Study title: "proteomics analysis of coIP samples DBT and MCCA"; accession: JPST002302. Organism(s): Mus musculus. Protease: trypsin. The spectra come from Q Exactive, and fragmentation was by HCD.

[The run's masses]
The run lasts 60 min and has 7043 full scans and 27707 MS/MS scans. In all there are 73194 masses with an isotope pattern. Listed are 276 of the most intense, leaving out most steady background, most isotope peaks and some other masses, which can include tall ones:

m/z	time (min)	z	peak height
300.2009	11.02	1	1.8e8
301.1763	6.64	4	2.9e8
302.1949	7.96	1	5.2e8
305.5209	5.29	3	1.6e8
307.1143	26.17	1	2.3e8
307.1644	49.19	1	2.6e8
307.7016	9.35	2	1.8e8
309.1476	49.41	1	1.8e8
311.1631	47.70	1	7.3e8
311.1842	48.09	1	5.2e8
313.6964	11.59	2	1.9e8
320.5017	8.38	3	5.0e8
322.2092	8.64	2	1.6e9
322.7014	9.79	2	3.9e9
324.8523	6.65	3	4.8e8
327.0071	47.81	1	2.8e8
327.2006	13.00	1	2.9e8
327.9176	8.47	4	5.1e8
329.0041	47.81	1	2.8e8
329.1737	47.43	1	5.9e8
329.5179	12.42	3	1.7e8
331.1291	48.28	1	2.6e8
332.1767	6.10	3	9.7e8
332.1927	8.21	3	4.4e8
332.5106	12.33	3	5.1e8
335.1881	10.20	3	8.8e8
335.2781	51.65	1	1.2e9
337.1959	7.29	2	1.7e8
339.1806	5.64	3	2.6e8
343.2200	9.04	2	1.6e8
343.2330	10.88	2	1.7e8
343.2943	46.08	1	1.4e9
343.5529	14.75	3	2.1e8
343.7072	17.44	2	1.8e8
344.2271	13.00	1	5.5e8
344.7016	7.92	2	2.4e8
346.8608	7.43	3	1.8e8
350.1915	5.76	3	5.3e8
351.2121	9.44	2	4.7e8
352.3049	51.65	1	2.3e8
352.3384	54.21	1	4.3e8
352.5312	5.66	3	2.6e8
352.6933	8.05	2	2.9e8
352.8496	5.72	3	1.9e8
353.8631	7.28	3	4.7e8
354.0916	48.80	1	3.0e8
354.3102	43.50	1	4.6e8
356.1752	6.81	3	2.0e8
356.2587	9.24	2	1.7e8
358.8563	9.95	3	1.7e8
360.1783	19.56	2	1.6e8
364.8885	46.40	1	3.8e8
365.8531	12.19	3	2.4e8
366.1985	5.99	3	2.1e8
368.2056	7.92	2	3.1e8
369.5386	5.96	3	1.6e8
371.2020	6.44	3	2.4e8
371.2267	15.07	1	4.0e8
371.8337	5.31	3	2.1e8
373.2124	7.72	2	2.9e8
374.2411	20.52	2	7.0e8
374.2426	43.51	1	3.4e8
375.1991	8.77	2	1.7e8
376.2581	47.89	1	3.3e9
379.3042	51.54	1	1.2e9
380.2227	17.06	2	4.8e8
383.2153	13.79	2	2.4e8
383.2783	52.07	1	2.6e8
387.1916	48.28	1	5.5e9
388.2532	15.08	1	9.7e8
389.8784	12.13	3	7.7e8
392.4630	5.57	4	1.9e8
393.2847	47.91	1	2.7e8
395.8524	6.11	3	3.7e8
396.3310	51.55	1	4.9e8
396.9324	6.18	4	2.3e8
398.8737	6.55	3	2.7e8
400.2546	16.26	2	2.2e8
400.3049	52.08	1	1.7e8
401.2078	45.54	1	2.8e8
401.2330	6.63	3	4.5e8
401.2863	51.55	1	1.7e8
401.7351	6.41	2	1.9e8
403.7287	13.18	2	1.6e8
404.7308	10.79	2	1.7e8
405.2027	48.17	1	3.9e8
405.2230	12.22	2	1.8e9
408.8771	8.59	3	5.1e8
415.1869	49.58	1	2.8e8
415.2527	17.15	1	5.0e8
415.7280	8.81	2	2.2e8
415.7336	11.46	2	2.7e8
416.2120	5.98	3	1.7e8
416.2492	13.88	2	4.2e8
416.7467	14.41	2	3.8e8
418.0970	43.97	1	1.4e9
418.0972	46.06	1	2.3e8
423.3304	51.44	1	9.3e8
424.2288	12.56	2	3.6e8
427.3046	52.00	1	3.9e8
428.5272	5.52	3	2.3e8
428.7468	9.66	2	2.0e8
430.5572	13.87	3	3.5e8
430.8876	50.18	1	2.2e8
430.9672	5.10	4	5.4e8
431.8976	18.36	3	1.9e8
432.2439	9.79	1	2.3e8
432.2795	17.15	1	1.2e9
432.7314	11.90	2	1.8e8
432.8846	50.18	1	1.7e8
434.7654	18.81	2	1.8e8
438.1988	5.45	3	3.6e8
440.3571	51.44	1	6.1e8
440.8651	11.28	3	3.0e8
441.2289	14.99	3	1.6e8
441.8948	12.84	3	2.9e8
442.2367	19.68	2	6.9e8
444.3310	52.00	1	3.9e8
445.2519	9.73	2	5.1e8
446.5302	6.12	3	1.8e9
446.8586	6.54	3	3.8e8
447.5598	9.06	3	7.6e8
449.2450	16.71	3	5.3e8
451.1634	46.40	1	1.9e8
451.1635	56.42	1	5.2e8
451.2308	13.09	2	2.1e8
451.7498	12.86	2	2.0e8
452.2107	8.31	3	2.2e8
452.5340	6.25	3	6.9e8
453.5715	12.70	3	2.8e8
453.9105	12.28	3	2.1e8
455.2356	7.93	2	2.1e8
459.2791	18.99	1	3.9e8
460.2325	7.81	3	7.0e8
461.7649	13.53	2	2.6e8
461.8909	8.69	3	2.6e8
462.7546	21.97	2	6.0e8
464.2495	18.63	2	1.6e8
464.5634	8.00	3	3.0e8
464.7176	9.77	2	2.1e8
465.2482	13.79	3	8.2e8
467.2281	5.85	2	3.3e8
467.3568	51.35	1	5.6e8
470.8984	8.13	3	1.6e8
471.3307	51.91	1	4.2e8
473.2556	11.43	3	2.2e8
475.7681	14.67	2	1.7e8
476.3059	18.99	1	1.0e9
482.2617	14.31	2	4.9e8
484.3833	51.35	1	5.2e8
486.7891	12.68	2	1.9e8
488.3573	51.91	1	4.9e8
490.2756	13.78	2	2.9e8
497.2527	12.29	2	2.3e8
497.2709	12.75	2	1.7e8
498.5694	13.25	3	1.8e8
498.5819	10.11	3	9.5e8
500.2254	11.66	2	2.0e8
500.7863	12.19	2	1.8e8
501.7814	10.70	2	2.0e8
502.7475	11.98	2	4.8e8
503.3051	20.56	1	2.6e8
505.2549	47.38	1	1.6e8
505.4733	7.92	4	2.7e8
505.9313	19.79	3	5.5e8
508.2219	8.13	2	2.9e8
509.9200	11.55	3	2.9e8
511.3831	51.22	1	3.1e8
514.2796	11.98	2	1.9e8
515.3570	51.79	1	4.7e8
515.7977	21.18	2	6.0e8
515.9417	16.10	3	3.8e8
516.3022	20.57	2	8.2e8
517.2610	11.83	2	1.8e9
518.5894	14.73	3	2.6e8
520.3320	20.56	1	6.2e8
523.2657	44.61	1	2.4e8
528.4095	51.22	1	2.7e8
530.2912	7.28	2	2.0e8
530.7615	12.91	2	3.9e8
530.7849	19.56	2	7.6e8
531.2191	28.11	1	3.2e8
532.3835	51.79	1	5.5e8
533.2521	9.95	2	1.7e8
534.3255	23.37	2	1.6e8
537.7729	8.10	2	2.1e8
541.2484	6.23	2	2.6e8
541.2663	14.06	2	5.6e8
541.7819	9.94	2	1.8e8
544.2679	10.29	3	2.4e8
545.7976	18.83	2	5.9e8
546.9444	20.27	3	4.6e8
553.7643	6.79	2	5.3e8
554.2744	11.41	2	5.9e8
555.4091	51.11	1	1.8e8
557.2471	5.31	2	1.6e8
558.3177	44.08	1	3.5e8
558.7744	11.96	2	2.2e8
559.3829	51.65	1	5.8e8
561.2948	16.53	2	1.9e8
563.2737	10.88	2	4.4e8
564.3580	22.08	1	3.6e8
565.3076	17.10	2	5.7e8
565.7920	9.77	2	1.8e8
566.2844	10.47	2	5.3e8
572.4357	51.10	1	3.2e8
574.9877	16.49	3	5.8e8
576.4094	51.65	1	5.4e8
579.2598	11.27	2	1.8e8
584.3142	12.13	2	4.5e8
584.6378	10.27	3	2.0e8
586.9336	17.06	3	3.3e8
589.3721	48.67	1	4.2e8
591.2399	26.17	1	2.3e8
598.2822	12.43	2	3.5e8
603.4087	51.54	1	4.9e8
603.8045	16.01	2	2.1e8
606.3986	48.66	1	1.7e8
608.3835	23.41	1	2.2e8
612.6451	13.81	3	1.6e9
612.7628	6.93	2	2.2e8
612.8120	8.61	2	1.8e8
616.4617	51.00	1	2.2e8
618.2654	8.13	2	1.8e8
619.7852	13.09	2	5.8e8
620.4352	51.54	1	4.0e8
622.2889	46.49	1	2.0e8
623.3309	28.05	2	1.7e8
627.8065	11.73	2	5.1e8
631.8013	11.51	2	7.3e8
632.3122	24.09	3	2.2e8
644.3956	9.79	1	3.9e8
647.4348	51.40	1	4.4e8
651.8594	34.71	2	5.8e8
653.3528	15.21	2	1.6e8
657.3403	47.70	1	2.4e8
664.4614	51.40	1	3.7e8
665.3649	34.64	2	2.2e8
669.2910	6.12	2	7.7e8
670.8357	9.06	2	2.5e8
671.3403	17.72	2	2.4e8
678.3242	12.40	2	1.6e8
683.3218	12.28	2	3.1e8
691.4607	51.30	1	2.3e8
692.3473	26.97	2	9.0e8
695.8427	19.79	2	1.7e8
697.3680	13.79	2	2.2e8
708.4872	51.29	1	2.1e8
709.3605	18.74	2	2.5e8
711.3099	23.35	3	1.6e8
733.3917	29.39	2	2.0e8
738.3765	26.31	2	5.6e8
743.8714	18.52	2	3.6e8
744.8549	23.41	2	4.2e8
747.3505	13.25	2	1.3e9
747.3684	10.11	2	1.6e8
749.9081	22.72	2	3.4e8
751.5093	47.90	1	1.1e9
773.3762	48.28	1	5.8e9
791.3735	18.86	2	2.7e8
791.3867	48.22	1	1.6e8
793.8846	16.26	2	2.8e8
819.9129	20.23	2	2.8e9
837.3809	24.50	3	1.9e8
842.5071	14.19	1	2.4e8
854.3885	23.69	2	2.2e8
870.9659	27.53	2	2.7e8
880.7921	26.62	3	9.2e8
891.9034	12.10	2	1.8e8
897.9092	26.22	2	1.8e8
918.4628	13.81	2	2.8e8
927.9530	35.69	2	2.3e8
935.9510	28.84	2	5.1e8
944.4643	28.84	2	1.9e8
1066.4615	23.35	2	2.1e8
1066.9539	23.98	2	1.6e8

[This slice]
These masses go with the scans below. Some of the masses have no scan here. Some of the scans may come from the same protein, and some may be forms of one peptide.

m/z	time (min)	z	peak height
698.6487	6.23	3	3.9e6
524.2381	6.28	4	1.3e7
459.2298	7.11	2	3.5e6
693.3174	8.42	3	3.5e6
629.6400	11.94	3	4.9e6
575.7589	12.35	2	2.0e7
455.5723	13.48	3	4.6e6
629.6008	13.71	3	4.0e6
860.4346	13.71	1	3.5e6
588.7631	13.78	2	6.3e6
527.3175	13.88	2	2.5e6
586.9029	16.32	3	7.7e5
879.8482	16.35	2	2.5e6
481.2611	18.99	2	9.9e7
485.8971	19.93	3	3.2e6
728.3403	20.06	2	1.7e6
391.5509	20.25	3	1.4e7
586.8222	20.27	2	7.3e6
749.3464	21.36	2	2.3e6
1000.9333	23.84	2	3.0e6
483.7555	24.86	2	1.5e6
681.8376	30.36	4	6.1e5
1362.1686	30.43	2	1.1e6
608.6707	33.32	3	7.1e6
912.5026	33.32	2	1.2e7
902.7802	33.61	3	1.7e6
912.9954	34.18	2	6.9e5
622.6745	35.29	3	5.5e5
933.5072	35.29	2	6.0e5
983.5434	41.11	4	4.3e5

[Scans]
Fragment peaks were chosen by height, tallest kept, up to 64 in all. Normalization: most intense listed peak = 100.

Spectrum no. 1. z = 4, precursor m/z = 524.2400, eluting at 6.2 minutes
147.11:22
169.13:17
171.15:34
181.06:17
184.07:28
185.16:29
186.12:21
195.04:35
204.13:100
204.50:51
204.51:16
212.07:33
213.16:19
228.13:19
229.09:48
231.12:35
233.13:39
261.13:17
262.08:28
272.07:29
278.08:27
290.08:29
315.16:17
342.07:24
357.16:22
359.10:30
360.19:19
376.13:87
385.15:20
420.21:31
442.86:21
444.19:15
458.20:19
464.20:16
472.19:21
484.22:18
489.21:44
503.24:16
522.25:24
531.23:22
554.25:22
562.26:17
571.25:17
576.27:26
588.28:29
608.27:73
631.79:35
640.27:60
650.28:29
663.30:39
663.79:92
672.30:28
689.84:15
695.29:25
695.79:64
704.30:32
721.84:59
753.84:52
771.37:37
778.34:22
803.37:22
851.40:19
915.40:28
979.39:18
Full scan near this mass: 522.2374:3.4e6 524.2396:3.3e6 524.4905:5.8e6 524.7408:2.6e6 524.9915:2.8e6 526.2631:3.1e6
Call: NNM[Oxidation]IVVQGDKHQM[Dioxidation]MSEGK - uncertain / NNM[Oxidation]IVVQGDKHQMM[Dioxidation]SEGK - outside chance
From: Titin (Ttn, A2ASS6)
Fragment ions for the leading candidate: 147.11 = y1+, 186.12 = y2-H2O+, 204.13 = y2+, 212.07 = b2-NH3+, 229.09 = b2+, 315.16 = y3-H2O+, 359.10 = b3-NH3+, 360.19 = M[Oxidation]IV internal, 376.13 = b3+, 420.21 = y4+, 472.19 = b4-NH3+, 489.21 = b4+, 554.25 = y9++, 571.25 = b5-NH3+, 588.28 = b5+, 640.27 = y11++, 695.29 = y12-H2O++, 695.79 = y12-NH3++, 704.30 = y12++, 753.84 = y13++, 803.37 = y14++, 851.40 = y15-NH3++, 979.39 = y8+

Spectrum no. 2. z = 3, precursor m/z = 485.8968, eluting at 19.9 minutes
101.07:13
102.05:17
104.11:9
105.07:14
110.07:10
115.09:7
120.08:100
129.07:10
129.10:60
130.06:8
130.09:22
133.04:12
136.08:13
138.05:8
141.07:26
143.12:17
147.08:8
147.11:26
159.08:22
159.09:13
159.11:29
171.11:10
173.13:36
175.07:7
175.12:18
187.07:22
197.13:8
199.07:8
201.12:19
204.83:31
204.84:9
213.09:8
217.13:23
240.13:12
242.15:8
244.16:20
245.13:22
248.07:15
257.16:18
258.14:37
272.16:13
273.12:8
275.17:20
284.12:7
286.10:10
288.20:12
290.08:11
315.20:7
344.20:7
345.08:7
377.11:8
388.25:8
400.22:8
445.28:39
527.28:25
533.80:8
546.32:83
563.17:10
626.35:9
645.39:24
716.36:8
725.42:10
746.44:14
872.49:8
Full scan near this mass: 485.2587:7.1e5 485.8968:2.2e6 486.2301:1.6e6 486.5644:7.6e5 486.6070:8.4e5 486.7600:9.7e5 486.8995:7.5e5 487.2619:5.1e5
Call: ADSC[Carbamidomethyl]EFTVTGLQK - secure
From: Titin (Ttn, A2ASS6)
Fragment ions: 101.07 = immonium Q, 102.05 = immonium E, 120.08 = immonium F, 129.10 = y1-H2O+, 130.09 = y1-NH3+, 133.04 = immonium C(cam), 147.11 = y1+, 159.08 = a2+, 187.07 = b2+, 257.16 = y2-H2O+, 258.14 = y2-NH3+, 272.16 = TGL internal, 275.17 = y2+, 377.11 = SC[Carbamidomethyl]E internal, 388.25 = y3+, 400.22 = TGLQ internal, 445.28 = y4+, 546.32 = y5+, 563.17 = b5+, 645.39 = y6+, 746.44 = y7+

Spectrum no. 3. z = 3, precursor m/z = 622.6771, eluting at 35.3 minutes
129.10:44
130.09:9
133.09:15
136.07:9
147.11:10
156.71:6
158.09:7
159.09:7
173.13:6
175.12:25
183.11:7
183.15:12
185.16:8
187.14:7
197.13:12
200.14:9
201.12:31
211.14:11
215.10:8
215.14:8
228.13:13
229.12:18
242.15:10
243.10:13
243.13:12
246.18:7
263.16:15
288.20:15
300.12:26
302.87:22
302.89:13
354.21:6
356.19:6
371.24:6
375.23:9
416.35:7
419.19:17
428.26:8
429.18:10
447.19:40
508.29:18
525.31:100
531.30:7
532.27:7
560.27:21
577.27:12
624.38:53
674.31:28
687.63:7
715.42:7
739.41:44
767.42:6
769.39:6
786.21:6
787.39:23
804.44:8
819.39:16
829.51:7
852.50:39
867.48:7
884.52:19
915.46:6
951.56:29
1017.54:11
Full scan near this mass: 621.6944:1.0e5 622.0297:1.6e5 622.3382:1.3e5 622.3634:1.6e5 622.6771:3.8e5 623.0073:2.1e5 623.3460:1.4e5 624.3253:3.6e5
Call: [Acetyl]-AEGFINLQVIDVPGPVR - probable
From: Titin (Ttn, A2ASS6)
Fragment ions: 158.09 = y1-NH3+, 175.12 = y1+, 197.13 = VP internal, 200.14 = IN-CO internal, 201.12 = ID-CO internal, 215.10 = a2+, 228.13 = IN internal, 229.12 = ID internal, 242.15 = LQ internal, 243.10 = b2+, 263.16 = y5++, 300.12 = b3+, 354.21 = y3-NH3+, 356.19 = NLQ internal, 371.24 = y3+, 419.19 = a4+, 428.26 = y4+, 429.18 = b4-H2O+, 447.19 = b4+, 508.29 = y5-NH3+, 525.31 = y5+, 532.27 = a5+, 560.27 = b5+, 624.38 = y6+, 674.31 = b6+, 739.41 = y7+, 769.39 = b7-H2O+, 787.39 = b7+, 852.50 = y8+, 915.46 = b8+, 951.56 = y9+

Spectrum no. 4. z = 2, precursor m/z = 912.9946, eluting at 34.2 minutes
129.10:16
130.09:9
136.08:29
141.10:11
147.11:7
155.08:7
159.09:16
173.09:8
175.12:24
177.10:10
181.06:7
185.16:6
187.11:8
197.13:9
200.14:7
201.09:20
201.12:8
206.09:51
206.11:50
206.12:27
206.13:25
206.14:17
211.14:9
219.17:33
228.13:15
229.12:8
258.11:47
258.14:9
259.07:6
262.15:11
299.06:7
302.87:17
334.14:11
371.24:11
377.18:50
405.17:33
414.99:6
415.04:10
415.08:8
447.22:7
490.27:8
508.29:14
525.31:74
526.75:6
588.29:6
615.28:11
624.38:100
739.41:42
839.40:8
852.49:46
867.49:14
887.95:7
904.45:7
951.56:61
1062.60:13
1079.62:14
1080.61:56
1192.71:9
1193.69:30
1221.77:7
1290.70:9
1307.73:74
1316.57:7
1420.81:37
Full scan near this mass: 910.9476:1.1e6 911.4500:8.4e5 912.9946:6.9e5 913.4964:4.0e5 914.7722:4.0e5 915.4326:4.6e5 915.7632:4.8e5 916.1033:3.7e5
Relative to scan 3, the neutral mass is about 41.03 Da lighter. Shared peaks include that scan's y1+, y3+, y5+, y6+, y7+, y8+ and y9+.
Call: AEGFINLQ[Deamidated]VIDVPGPVR - favoured / AEGFIN[Deamidated]LQVIDVPGPVR - outside chance
From: Titin (Ttn, A2ASS6)
Fragment ions for the leading candidate: 155.08 = PG internal, 173.09 = a2+, 175.12 = y1+, 197.13 = VP internal, 200.14 = IN-CO internal, 201.09 = b2+, 201.12 = Q[Deamidated]V-CO internal, 228.13 = IN internal, 229.12 = Q[Deamidated]V internal, 258.11 = b3+, 334.14 = EGF internal, 371.24 = y3+, 377.18 = a4+, 405.17 = b4+, 447.22 = EGFI internal, 508.29 = y5-NH3+, 525.31 = y5+, 615.28 = b6-NH3+, 624.38 = y6+, 739.41 = y7+, 852.49 = y8+, 951.56 = y9+, 1062.60 = y10-H2O+, 1080.61 = y10+, 1193.69 = y11+, 1290.70 = y12-NH3+, 1307.73 = y12+, 1420.81 = y13+

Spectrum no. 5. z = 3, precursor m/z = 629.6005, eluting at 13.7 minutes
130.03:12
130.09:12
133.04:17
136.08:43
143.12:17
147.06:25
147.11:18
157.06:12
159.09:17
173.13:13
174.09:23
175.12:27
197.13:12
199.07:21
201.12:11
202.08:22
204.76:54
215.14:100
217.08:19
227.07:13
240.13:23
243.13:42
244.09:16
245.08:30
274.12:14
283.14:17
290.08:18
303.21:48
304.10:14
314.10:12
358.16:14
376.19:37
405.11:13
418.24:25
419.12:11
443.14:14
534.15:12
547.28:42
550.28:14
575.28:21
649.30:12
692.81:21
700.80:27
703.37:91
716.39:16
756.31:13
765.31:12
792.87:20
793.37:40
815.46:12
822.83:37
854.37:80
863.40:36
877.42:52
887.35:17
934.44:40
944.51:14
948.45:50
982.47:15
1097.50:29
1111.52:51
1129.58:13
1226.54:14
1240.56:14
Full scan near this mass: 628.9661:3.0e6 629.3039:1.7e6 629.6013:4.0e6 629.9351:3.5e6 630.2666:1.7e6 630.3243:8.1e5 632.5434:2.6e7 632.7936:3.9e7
Call: LEDEC[Carbamidomethyl]EYAC[Propionamide]GVEDRK - probable
From: Titin (Ttn, A2ASS6)
Fragment ions: 130.09 = y1-NH3+, 133.04 = immonium C(cam), 136.08 = immonium Y, 147.11 = y1+, 215.14 = a2+, 217.08 = ED-CO internal, 227.07 = ED-H2O internal, 243.13 = b2+, 245.08 = ED internal, 290.08 = EC[Carbamidomethyl] internal, 303.21 = y2+, 358.16 = b3+, 405.11 = DEC[Carbamidomethyl] internal, 418.24 = y3+, 419.12 = EC[Carbamidomethyl]E internal, 534.15 = EDEC[Carbamidomethyl] internal, 547.28 = y4+, 700.80 = y11++, 703.37 = y6+, 756.31 = y12-H2O++, 822.83 = y13++, 877.42 = y7+, 887.35 = y14++, 948.45 = y8+, 1111.52 = y9+, 1240.56 = y10+

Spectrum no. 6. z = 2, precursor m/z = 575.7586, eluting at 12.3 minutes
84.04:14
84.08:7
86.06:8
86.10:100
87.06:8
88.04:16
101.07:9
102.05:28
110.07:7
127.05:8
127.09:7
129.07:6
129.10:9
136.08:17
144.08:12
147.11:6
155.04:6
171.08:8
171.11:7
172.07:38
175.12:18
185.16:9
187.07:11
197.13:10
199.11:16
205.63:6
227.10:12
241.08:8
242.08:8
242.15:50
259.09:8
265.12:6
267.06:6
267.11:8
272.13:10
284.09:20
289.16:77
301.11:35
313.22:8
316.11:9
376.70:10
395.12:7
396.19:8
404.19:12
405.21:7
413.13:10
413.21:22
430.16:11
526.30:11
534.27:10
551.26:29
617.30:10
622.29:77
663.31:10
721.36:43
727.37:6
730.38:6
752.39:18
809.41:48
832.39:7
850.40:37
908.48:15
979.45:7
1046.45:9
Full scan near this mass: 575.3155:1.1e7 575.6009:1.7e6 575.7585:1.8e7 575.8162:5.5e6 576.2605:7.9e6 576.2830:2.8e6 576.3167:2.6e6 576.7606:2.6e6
Call: NGEEVAFDNR - secure
From: Titin (Ttn, A2ASS6)
Fragment ions: 84.04 = immonium E-H2O, 87.06 = a1+, 88.04 = immonium D, 102.05 = immonium E, 144.08 = a2+, 155.04 = b2-NH3+, 171.11 = VA internal, 172.07 = b2+, 175.12 = y1+, 187.07 = GE internal, 241.08 = EE-H2O internal, 259.09 = EE internal, 272.13 = y2-NH3+, 284.09 = b3-NH3+, 289.16 = y2+, 301.11 = b3+, 316.11 = GEE internal, 404.19 = y3+, 413.13 = b4-NH3+, 430.16 = b4+, 551.26 = y4+, 622.29 = y5+, 721.36 = y6+, 832.39 = y7-H2O+, 850.40 = y7+, 979.45 = y8+
Probable co-eluting peptide: AGLVGPELHEK/2 at m/z 575.32, with 129.07 = b2+, 147.11 = y1+, 242.15 = b3+, 413.21 = y3+, 526.30 = y4+, 752.39 = y6+, 809.41 = y7+, 908.48 = y8+

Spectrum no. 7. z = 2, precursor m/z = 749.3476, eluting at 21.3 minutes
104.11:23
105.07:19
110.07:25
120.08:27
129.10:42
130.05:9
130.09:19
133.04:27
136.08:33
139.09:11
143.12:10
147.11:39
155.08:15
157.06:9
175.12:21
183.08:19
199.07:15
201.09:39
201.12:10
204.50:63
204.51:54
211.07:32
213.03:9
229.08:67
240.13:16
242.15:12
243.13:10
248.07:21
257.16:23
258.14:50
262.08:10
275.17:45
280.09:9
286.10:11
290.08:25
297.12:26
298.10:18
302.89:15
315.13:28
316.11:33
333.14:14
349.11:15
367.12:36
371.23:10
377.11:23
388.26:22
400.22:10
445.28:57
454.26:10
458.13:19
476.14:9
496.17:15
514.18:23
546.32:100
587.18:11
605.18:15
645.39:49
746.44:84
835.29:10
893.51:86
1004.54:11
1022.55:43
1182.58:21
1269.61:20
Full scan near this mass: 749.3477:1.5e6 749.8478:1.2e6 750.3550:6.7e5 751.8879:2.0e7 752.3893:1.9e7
Compared with scan 2, the neutral mass is about 42.01 Da heavier. Recurring here: that scan's y1+, y2+, y3+, y4+, y5+, y6+ and y7+. Shifted by that mass: scan 2's b2+ to 229.08, b5+ to 605.18.
Call: [Acetyl]-ADSC[Carbamidomethyl]EFTVTGLQK - probable
From: Titin (Ttn, A2ASS6)
Fragment ions: 120.08 = immonium F, 129.10 = y1-H2O+, 130.09 = y1-NH3+, 133.04 = immonium C(cam), 147.11 = y1+, 201.09 = a2+, 201.12 = TV internal, 211.07 = b2-H2O+, 229.08 = b2+, 242.15 = LQ internal, 248.07 = SC[Carbamidomethyl] internal, 257.16 = y2-H2O+, 258.14 = y2-NH3+, 262.08 = C[Carbamidomethyl]E-CO internal, 275.17 = y2+, 290.08 = C[Carbamidomethyl]E internal, 298.10 = b3-H2O+, 316.11 = b3+, 371.23 = y3-NH3+, 377.11 = SC[Carbamidomethyl]E internal, 388.26 = y3+, 400.22 = TGLQ internal, 445.28 = y4+, 458.13 = b4-H2O+, 476.14 = b4+, 546.32 = y5+, 587.18 = b5-H2O+, 605.18 = b5+, 645.39 = y6+, 746.44 = y7+, 835.29 = b7-H2O+, 893.51 = y8+, 1004.54 = y9-H2O+, 1022.55 = y9+, 1182.58 = y10+, 1269.61 = y11+

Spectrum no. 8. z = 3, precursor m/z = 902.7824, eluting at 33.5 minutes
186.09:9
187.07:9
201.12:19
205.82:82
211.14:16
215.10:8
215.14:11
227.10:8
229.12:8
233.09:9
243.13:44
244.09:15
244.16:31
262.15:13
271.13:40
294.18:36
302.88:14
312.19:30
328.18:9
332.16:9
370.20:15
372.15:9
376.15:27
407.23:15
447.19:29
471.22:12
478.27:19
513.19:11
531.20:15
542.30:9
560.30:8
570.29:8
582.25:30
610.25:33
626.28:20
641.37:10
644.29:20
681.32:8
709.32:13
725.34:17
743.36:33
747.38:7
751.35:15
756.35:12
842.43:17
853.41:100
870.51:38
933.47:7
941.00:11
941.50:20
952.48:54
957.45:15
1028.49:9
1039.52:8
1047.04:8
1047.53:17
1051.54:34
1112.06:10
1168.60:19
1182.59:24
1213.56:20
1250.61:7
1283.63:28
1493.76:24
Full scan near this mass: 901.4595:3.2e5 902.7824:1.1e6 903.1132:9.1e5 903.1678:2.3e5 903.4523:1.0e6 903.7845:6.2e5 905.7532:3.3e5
Call: TADQDLVVDAGQPLTMVVPYDAYPK - secure
From: Titin (Ttn, A2ASS6)
Fragment ions: 186.09 = GQ internal, 187.07 = AD internal, 201.12 = DL-CO internal, 211.14 = PL internal, 215.10 = VD internal, 215.14 = LT internal, 229.12 = DL internal, 233.09 = TM internal, 244.09 = DQ internal, 244.16 = y2+, 294.18 = PLT-H2O internal, 312.19 = PLT internal, 328.18 = DLV internal, 332.16 = TMV internal, 372.15 = DAGQ internal, 376.15 = PYD internal, 407.23 = y3+, 447.19 = PYDA internal, 478.27 = y4+, 513.19 = b5-H2O+, 531.20 = b5+, 542.30 = PLTMV internal, 610.25 = PYDAY internal, 626.28 = b6-H2O+, 641.37 = PLTMVV internal, 644.29 = b6+, 725.34 = b7-H2O+, 743.36 = b7+, 747.38 = y13++, 756.35 = y6+, 842.43 = b8+, 853.41 = y7+, 952.48 = y8+, 957.45 = b9+, 1028.49 = b10+, 1051.54 = y9+, 1182.59 = y10+, 1213.56 = b12+, 1283.63 = y11+, 1493.76 = y13+

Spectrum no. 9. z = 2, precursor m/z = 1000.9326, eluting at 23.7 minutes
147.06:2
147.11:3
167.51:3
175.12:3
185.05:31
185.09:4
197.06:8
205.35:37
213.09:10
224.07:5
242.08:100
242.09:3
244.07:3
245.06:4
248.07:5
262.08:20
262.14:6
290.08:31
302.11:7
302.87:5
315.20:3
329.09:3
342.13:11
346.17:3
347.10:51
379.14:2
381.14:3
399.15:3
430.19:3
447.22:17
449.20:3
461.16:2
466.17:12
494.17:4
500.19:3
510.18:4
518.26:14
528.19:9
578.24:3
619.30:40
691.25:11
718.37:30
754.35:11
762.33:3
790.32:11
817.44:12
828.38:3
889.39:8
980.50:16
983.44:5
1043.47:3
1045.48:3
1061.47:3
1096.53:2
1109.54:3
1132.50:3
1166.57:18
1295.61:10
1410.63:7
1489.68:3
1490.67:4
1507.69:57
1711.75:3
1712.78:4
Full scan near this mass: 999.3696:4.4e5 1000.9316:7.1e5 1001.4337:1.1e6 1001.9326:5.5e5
Call: not identified

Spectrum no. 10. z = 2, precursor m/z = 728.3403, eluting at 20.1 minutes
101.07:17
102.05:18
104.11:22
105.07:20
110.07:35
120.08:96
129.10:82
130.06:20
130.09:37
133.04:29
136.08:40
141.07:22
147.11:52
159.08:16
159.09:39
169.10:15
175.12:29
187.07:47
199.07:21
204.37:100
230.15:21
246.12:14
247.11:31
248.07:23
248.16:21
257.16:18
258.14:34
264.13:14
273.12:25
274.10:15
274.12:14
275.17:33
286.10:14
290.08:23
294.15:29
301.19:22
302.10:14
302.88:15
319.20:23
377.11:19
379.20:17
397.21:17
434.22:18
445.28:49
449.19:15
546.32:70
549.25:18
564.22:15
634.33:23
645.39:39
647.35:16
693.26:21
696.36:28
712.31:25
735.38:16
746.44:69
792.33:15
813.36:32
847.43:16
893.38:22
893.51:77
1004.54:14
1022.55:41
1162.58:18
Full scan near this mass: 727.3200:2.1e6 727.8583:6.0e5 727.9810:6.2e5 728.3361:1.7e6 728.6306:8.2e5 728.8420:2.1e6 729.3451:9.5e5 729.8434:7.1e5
Same neutral mass as scan 2, at another charge and at about the same time. Recurring here: that scan's b2+, y1+, y2+, y4+, y5+, y6+ and y7+.
Call: ADSC[Carbamidomethyl]EFTVTGLQK - secure
From: Titin (Ttn, A2ASS6)
Fragment ions: 101.07 = immonium Q, 102.05 = immonium E, 120.08 = immonium F, 129.10 = y1-H2O+, 130.09 = y1-NH3+, 133.04 = immonium C(cam), 147.11 = y1+, 159.08 = a2+, 187.07 = b2+, 257.16 = y2-H2O+, 258.14 = y2-NH3+, 274.10 = b3+, 275.17 = y2+, 377.11 = SC[Carbamidomethyl]E internal, 445.28 = y4+, 546.32 = y5+, 645.39 = y6+, 746.44 = y7+, 893.51 = y8+, 1004.54 = y9-H2O+, 1022.55 = y9+

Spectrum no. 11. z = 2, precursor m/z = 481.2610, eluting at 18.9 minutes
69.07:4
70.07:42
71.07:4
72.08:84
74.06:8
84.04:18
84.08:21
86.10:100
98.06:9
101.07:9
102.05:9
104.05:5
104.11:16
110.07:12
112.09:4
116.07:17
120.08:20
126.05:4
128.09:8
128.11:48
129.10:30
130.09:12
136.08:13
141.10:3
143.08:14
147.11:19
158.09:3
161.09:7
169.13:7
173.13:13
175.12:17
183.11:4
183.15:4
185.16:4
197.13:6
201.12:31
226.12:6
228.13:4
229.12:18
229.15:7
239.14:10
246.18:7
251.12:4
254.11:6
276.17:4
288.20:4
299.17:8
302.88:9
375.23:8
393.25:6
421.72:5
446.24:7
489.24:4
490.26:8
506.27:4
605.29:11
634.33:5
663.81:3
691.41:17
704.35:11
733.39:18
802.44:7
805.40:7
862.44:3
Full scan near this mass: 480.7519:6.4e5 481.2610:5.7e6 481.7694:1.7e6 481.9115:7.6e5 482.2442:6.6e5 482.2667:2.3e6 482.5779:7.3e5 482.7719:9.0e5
Call: VEVQW[Dioxidation]LR - uncertain
From: Titin (Ttn, A2ASS6), if the peptide is right
Fragment ions: 72.08 = immonium V, 84.04 = immonium E-H2O, 86.10 = immonium L/I, 101.07 = immonium Q, 102.05 = immonium E, 112.09 = immonium R-NH3, 158.09 = y1-NH3+, 175.12 = y1+, 201.12 = a2+, 229.12 = b2+, 288.20 = y2+, 489.24 = y3-NH3+, 506.27 = y3+, 634.33 = y4+, 733.39 = y5+, 862.44 = y6+

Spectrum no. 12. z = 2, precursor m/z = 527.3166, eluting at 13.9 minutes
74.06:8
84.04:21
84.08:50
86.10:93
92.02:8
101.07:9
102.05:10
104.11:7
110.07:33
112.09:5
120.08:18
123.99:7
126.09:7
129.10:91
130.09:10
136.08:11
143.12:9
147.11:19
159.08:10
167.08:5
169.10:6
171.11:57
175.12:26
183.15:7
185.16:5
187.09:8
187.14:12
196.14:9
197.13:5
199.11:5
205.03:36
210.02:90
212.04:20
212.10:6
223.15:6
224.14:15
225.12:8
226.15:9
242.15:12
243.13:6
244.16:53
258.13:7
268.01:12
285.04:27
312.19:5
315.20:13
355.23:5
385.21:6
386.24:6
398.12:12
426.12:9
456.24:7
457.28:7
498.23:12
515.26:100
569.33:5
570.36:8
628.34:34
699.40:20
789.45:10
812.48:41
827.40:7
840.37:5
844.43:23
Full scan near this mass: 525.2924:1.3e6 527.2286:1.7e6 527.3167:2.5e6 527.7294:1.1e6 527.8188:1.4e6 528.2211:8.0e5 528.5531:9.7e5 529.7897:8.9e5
Call: [Acetyl]-AKLELAAAPK - favoured / AK[Acetyl]LELAAAPK - outside chance
From: Titin (Ttn, A2ASS6)
Fragment ions for the leading candidate: 84.04 = immonium E-H2O, 84.08 = immonium K-NH3, 86.10 = immonium L/I, 102.05 = immonium E, 129.10 = y1-H2O+, 130.09 = y1-NH3+, 147.11 = y1+, 224.14 = b2-H2O+, 225.12 = b2-NH3+, 226.15 = y2-H2O+, 242.15 = b2+, 244.16 = y2+, 315.20 = y3+, 355.23 = b3+, 385.21 = ELAA internal, 386.24 = y4+, 457.28 = y5+, 570.36 = y6+, 699.40 = y7+, 812.48 = y8+

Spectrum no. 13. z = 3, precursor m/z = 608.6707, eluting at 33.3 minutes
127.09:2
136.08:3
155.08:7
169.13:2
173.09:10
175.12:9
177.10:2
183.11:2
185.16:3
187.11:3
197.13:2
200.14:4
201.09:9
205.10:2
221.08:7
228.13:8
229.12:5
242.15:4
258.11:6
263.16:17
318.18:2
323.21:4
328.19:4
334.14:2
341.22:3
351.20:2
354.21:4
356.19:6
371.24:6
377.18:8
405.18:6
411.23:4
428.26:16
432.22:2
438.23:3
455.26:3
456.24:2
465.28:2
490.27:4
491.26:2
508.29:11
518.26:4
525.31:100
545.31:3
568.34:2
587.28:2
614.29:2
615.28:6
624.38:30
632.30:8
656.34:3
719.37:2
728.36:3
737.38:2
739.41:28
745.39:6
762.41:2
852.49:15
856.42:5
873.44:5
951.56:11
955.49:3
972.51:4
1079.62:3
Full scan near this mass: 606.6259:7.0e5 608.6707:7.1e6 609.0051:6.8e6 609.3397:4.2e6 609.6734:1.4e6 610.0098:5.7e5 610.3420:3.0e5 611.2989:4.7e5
Against scan 3, the neutral mass is about 42.02 Da lighter. Recurring here: that scan's y3+, y4+, y5+, y5++, y6+, y7+, y8+ and y9+. Moved by the same mass: that scan's b4+ to 405.18, b5+ to 518.26, b6+ to 632.30, b7+ to 745.39, b8+ to 873.44.
Call: AEGFINLQVIDVPGPVR - secure
From: Titin (Ttn, A2ASS6)
Fragment ions: 127.09 = PG-CO internal, 155.08 = PG internal, 169.13 = VP-CO internal, 173.09 = a2+, 175.12 = y1+, 177.10 = GF-CO internal, 197.13 = VP internal, 200.14 = IN-CO internal, 201.09 = b2+, 205.10 = GF internal, 228.13 = IN internal, 229.12 = ID internal, 242.15 = LQ internal, 258.11 = b3+, 263.16 = y5++, 318.18 = GFI internal, 328.19 = VID internal, 334.14 = EGF internal, 341.22 = INL internal, 351.20 = VPGP internal, 354.21 = y3-NH3+, 356.19 = NLQ internal, 371.24 = y3+, 377.18 = a4+, 405.18 = b4+, 411.23 = y4-NH3+, 428.26 = y4+, 432.22 = GFIN internal, 455.26 = NLQV internal, 490.27 = a5+, 508.29 = y5-NH3+, 518.26 = b5+, 525.31 = y5+, 614.29 = b6-H2O+, 615.28 = b6-NH3+, 624.38 = y6+, 632.30 = b6+, 728.36 = b7-NH3+, 739.41 = y7+, 745.39 = b7+, 852.49 = y8+, 856.42 = b8-NH3+, 873.44 = b8+, 951.56 = y9+, 955.49 = b9-NH3+, 972.51 = b9+, 1079.62 = y10+

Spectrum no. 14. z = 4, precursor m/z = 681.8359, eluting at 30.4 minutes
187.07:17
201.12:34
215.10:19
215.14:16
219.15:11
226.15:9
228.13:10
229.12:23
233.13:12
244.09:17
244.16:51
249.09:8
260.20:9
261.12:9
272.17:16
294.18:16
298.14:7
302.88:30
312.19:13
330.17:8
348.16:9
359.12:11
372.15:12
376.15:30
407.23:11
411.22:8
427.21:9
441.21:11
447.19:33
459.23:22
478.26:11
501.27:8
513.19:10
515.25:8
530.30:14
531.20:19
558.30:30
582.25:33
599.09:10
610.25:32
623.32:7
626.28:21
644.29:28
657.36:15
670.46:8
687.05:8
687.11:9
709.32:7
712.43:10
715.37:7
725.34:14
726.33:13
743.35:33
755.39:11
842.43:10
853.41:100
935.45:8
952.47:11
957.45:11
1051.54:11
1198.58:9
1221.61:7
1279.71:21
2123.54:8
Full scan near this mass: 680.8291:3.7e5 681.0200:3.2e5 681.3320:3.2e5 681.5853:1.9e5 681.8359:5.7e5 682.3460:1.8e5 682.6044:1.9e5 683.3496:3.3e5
Call: TADQDLVVDAGQPLTM[Oxidation]VVPYDAYPK selected as M+2 - probable / TADQDLVVDAGQ[Deamidated]PLTM[Oxidation]VVPYDAYPK selected as M+1 - outside chance
From: Titin (Ttn, A2ASS6)
Fragment ions for the leading candidate: 226.15 = y2-H2O+, 244.09 = DAG internal, 244.16 = y2+, 294.18 = PLT-H2O internal, 312.19 = PLT internal, 348.16 = TM[Oxidation]V internal, 359.12 = DQD internal, 372.15 = DAGQ internal, 376.15 = PYD internal, 407.23 = y3+, 427.21 = y7++, 447.19 = PYDA internal, 459.23 = PLTM[Oxidation] internal, 478.26 = y4+, 513.19 = b5-H2O+, 531.20 = b5+, 558.30 = PLTM[Oxidation]V internal, 610.25 = PYDAY internal, 626.28 = b6-H2O+, 644.29 = b6+, 657.36 = PLTM[Oxidation]VV internal, 725.34 = b7-H2O+, 726.33 = b7-NH3+, 743.35 = b7+, 755.39 = y13++, 842.43 = b8+, 853.41 = y7+, 935.45 = y8-NH3+, 952.47 = y8+, 957.45 = b9+, 1051.54 = y9+, 1198.58 = y10+

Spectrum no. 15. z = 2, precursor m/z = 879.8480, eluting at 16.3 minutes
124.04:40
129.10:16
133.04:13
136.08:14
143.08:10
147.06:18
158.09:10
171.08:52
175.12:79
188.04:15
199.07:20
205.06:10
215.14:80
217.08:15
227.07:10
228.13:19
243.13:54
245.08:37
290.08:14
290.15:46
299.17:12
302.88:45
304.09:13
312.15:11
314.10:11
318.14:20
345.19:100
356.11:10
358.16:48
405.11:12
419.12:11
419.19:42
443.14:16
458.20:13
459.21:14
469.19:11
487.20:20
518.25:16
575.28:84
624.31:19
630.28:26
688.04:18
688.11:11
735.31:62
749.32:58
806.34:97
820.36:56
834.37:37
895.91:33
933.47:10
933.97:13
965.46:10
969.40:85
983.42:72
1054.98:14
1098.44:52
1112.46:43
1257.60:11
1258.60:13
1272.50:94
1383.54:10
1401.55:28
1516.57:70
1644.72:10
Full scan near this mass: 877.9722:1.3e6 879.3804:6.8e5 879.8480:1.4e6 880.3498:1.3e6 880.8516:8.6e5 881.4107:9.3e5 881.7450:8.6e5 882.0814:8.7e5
Compared with scan 5, this peptide measures about 128.10 Da lighter. Shared peaks include scan 5's b2+ and b3+. Shifted by that mass: that scan's y2+ to 175.12 (y1+ here), y3+ to 290.15 (y2+ here), y4+ to 419.19 (y3+ here), y6+ to 575.28 (y5+ here), y7+ to 749.32 (y6+ here).
Call: LEDEC[Carbamidomethyl]EYAC[Propionamide]GVEDR - probable
From: Titin (Ttn, A2ASS6)
Fragment ions: 133.04 = immonium C(cam), 136.08 = immonium Y, 158.09 = y1-NH3+, 175.12 = y1+, 215.14 = a2+, 217.08 = ED-CO internal, 227.07 = ED-H2O internal, 243.13 = b2+, 245.08 = ED internal, 290.08 = EC[Carbamidomethyl] internal, 290.15 = y2+, 358.16 = b3+, 405.11 = DEC[Carbamidomethyl] internal, 419.12 = EC[Carbamidomethyl]E internal, 419.19 = y3+, 459.21 = a4+, 469.19 = b4-H2O+, 487.20 = b4+, 518.25 = y4+, 575.28 = y5+, 749.32 = y6+, 820.36 = y7+, 983.42 = y8+, 1112.46 = y9+, 1272.50 = y10+, 1516.57 = y12+

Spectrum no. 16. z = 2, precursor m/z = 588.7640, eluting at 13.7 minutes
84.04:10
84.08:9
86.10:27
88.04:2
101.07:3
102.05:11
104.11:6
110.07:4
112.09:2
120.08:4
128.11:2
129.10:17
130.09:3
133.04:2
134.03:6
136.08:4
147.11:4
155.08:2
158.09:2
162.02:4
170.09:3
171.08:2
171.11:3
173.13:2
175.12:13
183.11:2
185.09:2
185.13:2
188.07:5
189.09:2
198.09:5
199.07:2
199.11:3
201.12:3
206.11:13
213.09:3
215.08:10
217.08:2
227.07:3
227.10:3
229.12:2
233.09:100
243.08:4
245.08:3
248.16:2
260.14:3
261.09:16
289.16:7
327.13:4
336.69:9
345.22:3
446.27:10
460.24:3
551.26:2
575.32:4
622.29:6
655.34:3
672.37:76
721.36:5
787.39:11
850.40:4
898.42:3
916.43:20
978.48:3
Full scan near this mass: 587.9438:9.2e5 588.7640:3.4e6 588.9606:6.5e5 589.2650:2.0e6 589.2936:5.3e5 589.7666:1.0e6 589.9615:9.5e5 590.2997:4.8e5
Call: [Delta:H(2)C(2)]-NGEEVAFDNR - uncertain
From: Titin (Ttn, A2ASS6), if the peptide is right
Fragment ions: 84.04 = immonium E-H2O, 88.04 = immonium D, 102.05 = immonium E, 112.09 = immonium R-NH3, 120.08 = immonium F, 158.09 = y1-NH3+, 170.09 = a2+, 175.12 = y1+, 198.09 = b2+, 289.16 = y2+, 327.13 = b3+, 551.26 = y4+, 622.29 = y5+, 721.36 = y6+, 850.40 = y7+

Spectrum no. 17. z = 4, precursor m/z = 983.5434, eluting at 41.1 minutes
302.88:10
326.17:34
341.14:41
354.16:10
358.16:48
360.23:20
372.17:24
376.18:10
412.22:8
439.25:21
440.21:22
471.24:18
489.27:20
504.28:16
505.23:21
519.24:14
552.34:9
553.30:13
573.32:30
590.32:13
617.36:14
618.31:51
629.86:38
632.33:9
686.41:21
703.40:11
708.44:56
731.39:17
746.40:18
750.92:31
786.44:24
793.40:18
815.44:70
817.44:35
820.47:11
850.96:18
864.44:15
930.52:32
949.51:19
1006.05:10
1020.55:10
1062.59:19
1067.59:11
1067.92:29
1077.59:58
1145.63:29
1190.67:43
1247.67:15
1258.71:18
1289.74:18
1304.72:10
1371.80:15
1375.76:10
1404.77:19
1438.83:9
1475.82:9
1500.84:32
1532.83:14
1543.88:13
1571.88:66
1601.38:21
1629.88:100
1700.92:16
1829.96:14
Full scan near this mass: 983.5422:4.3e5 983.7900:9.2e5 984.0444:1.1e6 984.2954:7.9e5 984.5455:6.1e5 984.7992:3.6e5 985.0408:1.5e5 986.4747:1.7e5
Call: LFVEEIPVEIIRPPQDILEAPGADVIFLAELNKDK - secure
From: Titin (Ttn, A2ASS6)
Fragment ions: 326.17 = PVE internal, 341.14 = PQD internal, 354.16 = EEI-H2O internal, 358.16 = VEE internal, 360.23 = b3+, 372.17 = EEI internal, 376.18 = FVE internal, 439.25 = EIPV internal, 440.21 = PGADV internal, 471.24 = VEEI internal, 489.27 = b4+, 504.28 = y4+, 505.23 = FVEE internal, 552.34 = PVEII internal, 553.30 = PGADVI internal, 590.32 = a5+, 617.36 = y5+, 618.31 = b5+, 703.40 = a6+, 708.44 = PVEIIR internal, 731.39 = b6+, 746.40 = y6+, 815.44 = y15++, 817.44 = y7+, 850.96 = y16++, 930.52 = y8+, 1067.59 = y29+++, 1067.92 = y29+++ M+1, 1077.59 = y9+, 1190.67 = y10+, 1289.74 = y11+, 1404.77 = y12+, 1438.83 = b12+, 1475.82 = y13+, 1532.83 = y14+, 1629.88 = y15+, 1700.92 = y16+, 1829.96 = y17+

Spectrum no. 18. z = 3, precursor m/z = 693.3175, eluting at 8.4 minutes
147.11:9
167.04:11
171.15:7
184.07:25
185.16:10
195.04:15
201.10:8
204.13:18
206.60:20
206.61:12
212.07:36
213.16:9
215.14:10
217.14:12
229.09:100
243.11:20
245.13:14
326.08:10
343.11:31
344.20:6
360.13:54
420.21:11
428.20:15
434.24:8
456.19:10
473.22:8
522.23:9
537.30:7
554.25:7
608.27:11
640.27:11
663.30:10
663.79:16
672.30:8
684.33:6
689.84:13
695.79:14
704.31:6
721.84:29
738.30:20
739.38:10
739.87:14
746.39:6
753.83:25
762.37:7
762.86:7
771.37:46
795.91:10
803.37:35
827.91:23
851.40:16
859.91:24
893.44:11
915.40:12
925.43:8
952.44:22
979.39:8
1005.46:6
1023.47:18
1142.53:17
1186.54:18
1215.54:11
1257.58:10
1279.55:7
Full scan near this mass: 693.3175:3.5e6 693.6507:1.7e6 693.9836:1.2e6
Call: NNMIVVQGDKHQM[Oxidation]M[Oxidation]SEGK - secure
From: Titin (Ttn, A2ASS6)
Fragment ions: 147.11 = y1+, 185.16 = IV-CO internal, 201.10 = a2+, 204.13 = y2+, 212.07 = b2-NH3+, 213.16 = IV internal, 217.14 = MI-CO internal, 229.09 = b2+, 245.13 = MI internal, 343.11 = b3-NH3+, 344.20 = MIV internal, 360.13 = b3+, 420.21 = y4+, 456.19 = b4-NH3+, 473.22 = b4+, 554.25 = y9++, 608.27 = y11-CH4SO++, 640.27 = y11++, 672.30 = y12-CH4SO++, 695.79 = y12-NH3++, 704.31 = y12++, 721.84 = y13-CH4SO++, 753.83 = y13++, 771.37 = y14-CH4SO++, 803.37 = y14++, 827.91 = y15-CH4SO++, 851.40 = y15-NH3++, 859.91 = y15++, 893.44 = y16-CH4SO++, 915.40 = y8-CH4SO+, 925.43 = y16++, 979.39 = y8+, 1215.54 = y11-CH4SO+, 1279.55 = y11+

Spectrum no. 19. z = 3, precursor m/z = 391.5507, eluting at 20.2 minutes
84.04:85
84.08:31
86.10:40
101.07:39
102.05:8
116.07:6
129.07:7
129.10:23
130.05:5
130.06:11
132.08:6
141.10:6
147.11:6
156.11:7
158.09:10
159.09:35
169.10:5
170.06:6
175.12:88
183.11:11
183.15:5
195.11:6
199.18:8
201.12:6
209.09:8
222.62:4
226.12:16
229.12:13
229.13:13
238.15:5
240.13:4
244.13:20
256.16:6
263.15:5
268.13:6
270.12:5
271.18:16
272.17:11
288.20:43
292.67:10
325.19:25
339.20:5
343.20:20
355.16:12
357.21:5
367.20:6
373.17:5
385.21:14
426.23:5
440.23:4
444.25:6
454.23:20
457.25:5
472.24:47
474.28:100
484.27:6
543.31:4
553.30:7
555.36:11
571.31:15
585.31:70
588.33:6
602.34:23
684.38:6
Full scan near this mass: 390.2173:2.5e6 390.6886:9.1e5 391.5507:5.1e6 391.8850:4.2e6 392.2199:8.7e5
Call: DKVEVQWLR - secure
From: Titin (Ttn, A2ASS6)
Fragment ions: 84.04 = immonium E-H2O, 84.08 = immonium K-NH3, 86.10 = immonium L/I, 101.07 = immonium Q, 102.05 = immonium E, 158.09 = y1-NH3+, 159.09 = immonium W, 175.12 = y1+, 201.12 = VE-CO internal, 226.12 = b2-H2O+, 229.12 = VE internal, 229.13 = y3-NH3++, 244.13 = b2+, 271.18 = y2-NH3+, 288.20 = y2+, 325.19 = b3-H2O+, 339.20 = KVE-H2O internal, 343.20 = b3+, 357.21 = KVE internal, 444.25 = a4+, 454.23 = b4-H2O+, 457.25 = y3-NH3+, 472.24 = b4+, 474.28 = y3+, 543.31 = a5+, 553.30 = b5-H2O+, 571.31 = b5+, 585.31 = y4-NH3+, 602.34 = y4+, 684.38 = y5-NH3+

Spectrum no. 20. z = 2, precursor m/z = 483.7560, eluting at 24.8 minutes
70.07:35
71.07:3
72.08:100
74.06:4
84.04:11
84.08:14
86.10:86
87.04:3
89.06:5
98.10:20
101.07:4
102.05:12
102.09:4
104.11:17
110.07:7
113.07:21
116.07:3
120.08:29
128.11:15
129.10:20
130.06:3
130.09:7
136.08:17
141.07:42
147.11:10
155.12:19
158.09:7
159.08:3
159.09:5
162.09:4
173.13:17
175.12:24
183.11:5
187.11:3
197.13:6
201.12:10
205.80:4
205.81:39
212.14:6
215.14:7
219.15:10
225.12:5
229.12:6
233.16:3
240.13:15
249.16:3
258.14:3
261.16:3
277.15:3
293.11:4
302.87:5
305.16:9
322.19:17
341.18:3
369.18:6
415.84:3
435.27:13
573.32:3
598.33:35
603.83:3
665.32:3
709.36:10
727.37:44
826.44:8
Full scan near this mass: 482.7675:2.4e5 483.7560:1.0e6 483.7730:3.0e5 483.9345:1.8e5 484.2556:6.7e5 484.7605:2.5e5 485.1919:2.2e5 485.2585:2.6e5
Call: [Delta:H(2)C(2)]-GGVEYLFR - probable
From: Titin (Ttn, A2ASS6)
Fragment ions: 72.08 = immonium V, 84.04 = b1+, 86.10 = immonium L/I, 102.05 = immonium E, 113.07 = a2+, 120.08 = immonium F, 136.08 = immonium Y, 141.07 = b2+, 158.09 = y1-NH3+, 175.12 = y1+, 201.12 = VE-CO internal, 212.14 = a3+, 229.12 = VE internal, 233.16 = LF-CO internal, 240.13 = b3+, 249.16 = YL-CO internal, 261.16 = LF internal, 277.15 = YL internal, 293.11 = EY internal, 305.16 = y2-NH3+, 322.19 = y2+, 341.18 = a4+, 369.18 = b4+, 435.27 = y3+, 598.33 = y4+, 709.36 = y5-H2O+, 727.37 = y5+, 826.44 = y6+

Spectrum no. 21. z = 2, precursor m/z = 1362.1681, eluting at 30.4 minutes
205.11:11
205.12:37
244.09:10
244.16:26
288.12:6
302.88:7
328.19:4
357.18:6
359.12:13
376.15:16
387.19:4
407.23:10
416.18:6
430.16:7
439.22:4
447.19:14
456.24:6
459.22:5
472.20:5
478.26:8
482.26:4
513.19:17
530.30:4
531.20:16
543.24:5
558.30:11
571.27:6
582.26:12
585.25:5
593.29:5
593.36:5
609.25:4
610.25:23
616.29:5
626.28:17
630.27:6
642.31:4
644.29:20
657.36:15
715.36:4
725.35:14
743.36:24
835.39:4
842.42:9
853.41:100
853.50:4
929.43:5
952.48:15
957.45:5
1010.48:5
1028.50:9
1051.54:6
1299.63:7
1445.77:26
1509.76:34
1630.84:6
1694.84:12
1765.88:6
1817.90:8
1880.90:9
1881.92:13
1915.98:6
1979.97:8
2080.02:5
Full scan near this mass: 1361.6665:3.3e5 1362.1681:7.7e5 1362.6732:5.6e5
Call: TADQDLVVDAGQPLTM[Oxidation]VVPYDAYPK selected as M+1 - secure
From: Titin (Ttn, A2ASS6)
Fragment ions: 244.09 = DQ internal, 244.16 = y2+, 288.12 = b3+, 328.19 = DLV internal, 357.18 = QDL internal, 359.12 = DQD internal, 376.15 = PYD internal, 407.23 = y3+, 416.18 = b4+, 430.16 = ADQD internal, 447.19 = PYDA internal, 456.24 = QDLV internal, 459.22 = PLTM[Oxidation] internal, 472.20 = DQDL internal, 478.26 = y4+, 513.19 = b5-H2O+, 531.20 = b5+, 558.30 = PLTM[Oxidation]V internal, 593.29 = y5+, 610.25 = PYDAY internal, 616.29 = a6+, 626.28 = b6-H2O+, 644.29 = b6+, 657.36 = PLTM[Oxidation]VV internal, 715.36 = a7+, 725.35 = b7-H2O+, 743.36 = b7+, 835.39 = y7-H2O+, 842.42 = b8+, 853.41 = y7+, 952.48 = y8+, 957.45 = b9+, 1010.48 = b10-H2O+, 1028.50 = b10+, 1051.54 = y9+, 1299.63 = y11+, 1445.77 = y13-CH4SO+, 1509.76 = y13+, 1630.84 = y15-CH4SO+, 1694.84 = y15+, 1765.88 = y16+, 1880.90 = y17+, 1915.98 = y18-CH4SO+, 1979.97 = y18+

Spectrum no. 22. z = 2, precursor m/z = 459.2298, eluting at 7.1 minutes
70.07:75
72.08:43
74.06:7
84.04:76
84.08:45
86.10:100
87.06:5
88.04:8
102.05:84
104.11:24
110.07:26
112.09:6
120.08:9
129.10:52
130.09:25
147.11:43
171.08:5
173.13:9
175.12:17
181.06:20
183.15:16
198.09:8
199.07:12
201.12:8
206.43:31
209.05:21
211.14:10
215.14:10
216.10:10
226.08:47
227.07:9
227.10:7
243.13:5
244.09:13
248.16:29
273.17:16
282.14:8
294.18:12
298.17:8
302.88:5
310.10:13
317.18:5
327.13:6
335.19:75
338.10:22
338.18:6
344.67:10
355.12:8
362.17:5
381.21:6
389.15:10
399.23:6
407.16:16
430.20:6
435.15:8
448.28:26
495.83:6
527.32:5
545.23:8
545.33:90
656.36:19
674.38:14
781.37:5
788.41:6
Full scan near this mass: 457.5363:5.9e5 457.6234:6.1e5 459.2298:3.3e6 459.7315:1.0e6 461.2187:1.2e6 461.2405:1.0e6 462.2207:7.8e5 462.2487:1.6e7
Call: ENEPLSTK - secure
From: Titin (Ttn, A2ASS6)
Fragment ions: 70.07 = immonium P, 74.06 = immonium T, 84.04 = immonium E-H2O, 84.08 = immonium K-NH3, 86.10 = immonium L/I, 87.06 = immonium N, 102.05 = a1+, 129.10 = y1-H2O+, 130.09 = y1-NH3+, 147.11 = y1+, 173.13 = LS-CO internal, 183.15 = PL-CO internal, 201.12 = LS internal, 211.14 = PL internal, 216.10 = a2+, 226.08 = b2-H2O+, 227.07 = b2-NH3+, 227.10 = EP internal, 244.09 = b2+, 248.16 = y2+, 273.17 = y5++, 298.17 = PLS internal, 317.18 = y3-H2O+, 335.19 = y3+, 355.12 = b3-H2O+, 399.23 = PLST internal, 448.28 = y4+, 527.32 = y5-H2O+, 545.33 = y5+, 656.36 = y6-H2O+, 674.38 = y6+, 788.41 = y7+

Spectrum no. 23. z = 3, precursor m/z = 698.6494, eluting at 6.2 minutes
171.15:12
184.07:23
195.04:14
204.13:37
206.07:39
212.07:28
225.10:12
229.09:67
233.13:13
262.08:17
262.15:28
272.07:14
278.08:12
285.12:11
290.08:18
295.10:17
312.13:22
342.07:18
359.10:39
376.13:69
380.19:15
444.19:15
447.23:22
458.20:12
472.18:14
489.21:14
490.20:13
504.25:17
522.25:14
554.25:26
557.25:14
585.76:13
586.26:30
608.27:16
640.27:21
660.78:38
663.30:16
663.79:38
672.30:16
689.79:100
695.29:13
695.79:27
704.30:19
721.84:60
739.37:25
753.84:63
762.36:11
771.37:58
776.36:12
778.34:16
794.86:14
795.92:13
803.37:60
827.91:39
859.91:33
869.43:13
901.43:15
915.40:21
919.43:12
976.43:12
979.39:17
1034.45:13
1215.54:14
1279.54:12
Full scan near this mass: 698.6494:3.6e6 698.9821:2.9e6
Call: NNM[Oxidation]IVVQGDKHQMM[Dioxidation]SEGK - uncertain / NNM[Oxidation]IVVQGDKHQM[Dioxidation]MSEGK - uncertain
From: Titin (Ttn, A2ASS6)
Fragment ions for the leading candidate: 204.13 = y2+, 212.07 = b2-NH3+, 229.09 = b2+, 312.13 = b3-CH4SO+, 359.10 = b3-NH3+, 376.13 = b3+, 472.18 = b4-NH3+, 489.21 = b4+, 490.20 = y8++, 554.25 = y9++, 640.27 = y11++, 695.29 = y12-H2O++, 695.79 = y12-NH3++, 704.30 = y12++, 753.84 = y13++, 794.86 = y14-NH3++, 803.37 = y14++, 859.91 = y15++, 979.39 = y8+, 1279.54 = y11+

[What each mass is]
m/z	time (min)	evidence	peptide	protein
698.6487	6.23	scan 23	NNM[Oxidation]IVVQGDKHQMM[Dioxidation]SEGK (site uncertain)	Ttn
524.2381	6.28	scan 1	NNM[Oxidation]IVVQGDKHQM[Dioxidation]MSEGK (site uncertain)	Ttn
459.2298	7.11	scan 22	ENEPLSTK	Ttn
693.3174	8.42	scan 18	NNMIVVQGDKHQM[Oxidation]M[Oxidation]SEGK	Ttn
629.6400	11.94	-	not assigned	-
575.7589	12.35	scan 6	NGEEVAFDNR	Ttn
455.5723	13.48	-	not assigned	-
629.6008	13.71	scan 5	LEDEC[Carbamidomethyl]EYAC[Propionamide]GVEDRK	Ttn
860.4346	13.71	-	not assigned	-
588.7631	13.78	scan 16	[Delta:H(2)C(2)]-NGEEVAFDNR (only a guess)	Ttn, if the peptide is right
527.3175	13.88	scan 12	[Acetyl]-AKLELAAAPK (site uncertain)	Ttn
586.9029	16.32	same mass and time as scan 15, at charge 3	LEDEC[Carbamidomethyl]EYAC[Propionamide]GVEDR	Ttn
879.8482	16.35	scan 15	LEDEC[Carbamidomethyl]EYAC[Propionamide]GVEDR	Ttn
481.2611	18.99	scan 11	VEVQW[Dioxidation]LR (only a guess)	Ttn, if the peptide is right
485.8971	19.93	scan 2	ADSC[Carbamidomethyl]EFTVTGLQK	Ttn
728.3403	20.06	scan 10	ADSC[Carbamidomethyl]EFTVTGLQK	Ttn
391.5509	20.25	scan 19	DKVEVQWLR	Ttn
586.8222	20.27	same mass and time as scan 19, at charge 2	DKVEVQWLR	Ttn
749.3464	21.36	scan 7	[Acetyl]-ADSC[Carbamidomethyl]EFTVTGLQK	Ttn
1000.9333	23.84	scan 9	not assigned	-
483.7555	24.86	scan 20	[Delta:H(2)C(2)]-GGVEYLFR	Ttn
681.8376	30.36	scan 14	TADQDLVVDAGQPLTM[Oxidation]VVPYDAYPK selected as M+2	Ttn
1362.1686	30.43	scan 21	TADQDLVVDAGQPLTM[Oxidation]VVPYDAYPK selected as M+1	Ttn
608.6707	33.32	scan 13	AEGFINLQVIDVPGPVR	Ttn
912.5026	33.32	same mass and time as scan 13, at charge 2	AEGFINLQVIDVPGPVR	Ttn
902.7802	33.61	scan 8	TADQDLVVDAGQPLTMVVPYDAYPK	Ttn
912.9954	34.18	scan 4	AEGFINLQ[Deamidated]VIDVPGPVR (site uncertain)	Ttn
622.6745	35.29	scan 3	[Acetyl]-AEGFINLQVIDVPGPVR	Ttn
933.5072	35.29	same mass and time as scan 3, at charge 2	[Acetyl]-AEGFINLQVIDVPGPVR	Ttn
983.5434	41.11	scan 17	LFVEEIPVEIIRPPQDILEAPGADVIFLAELNKDK	Ttn

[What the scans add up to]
- Scans 1, 2, 3, 4, 5, 6, 7, 8, 10, 12, 13, 14, 15, 17, 18, 19, 20, 21, 22 and 23: 12 peptides of Titin (Ttn, A2ASS6). These scans cover residues 14558-14567, 14675-14689, 14694-14753, 14781-14790, 14793-14817, 14825-14832, 14867-14883 and 14932-14952 of its 35213 residues. Scans 11 and 16 may belong here too.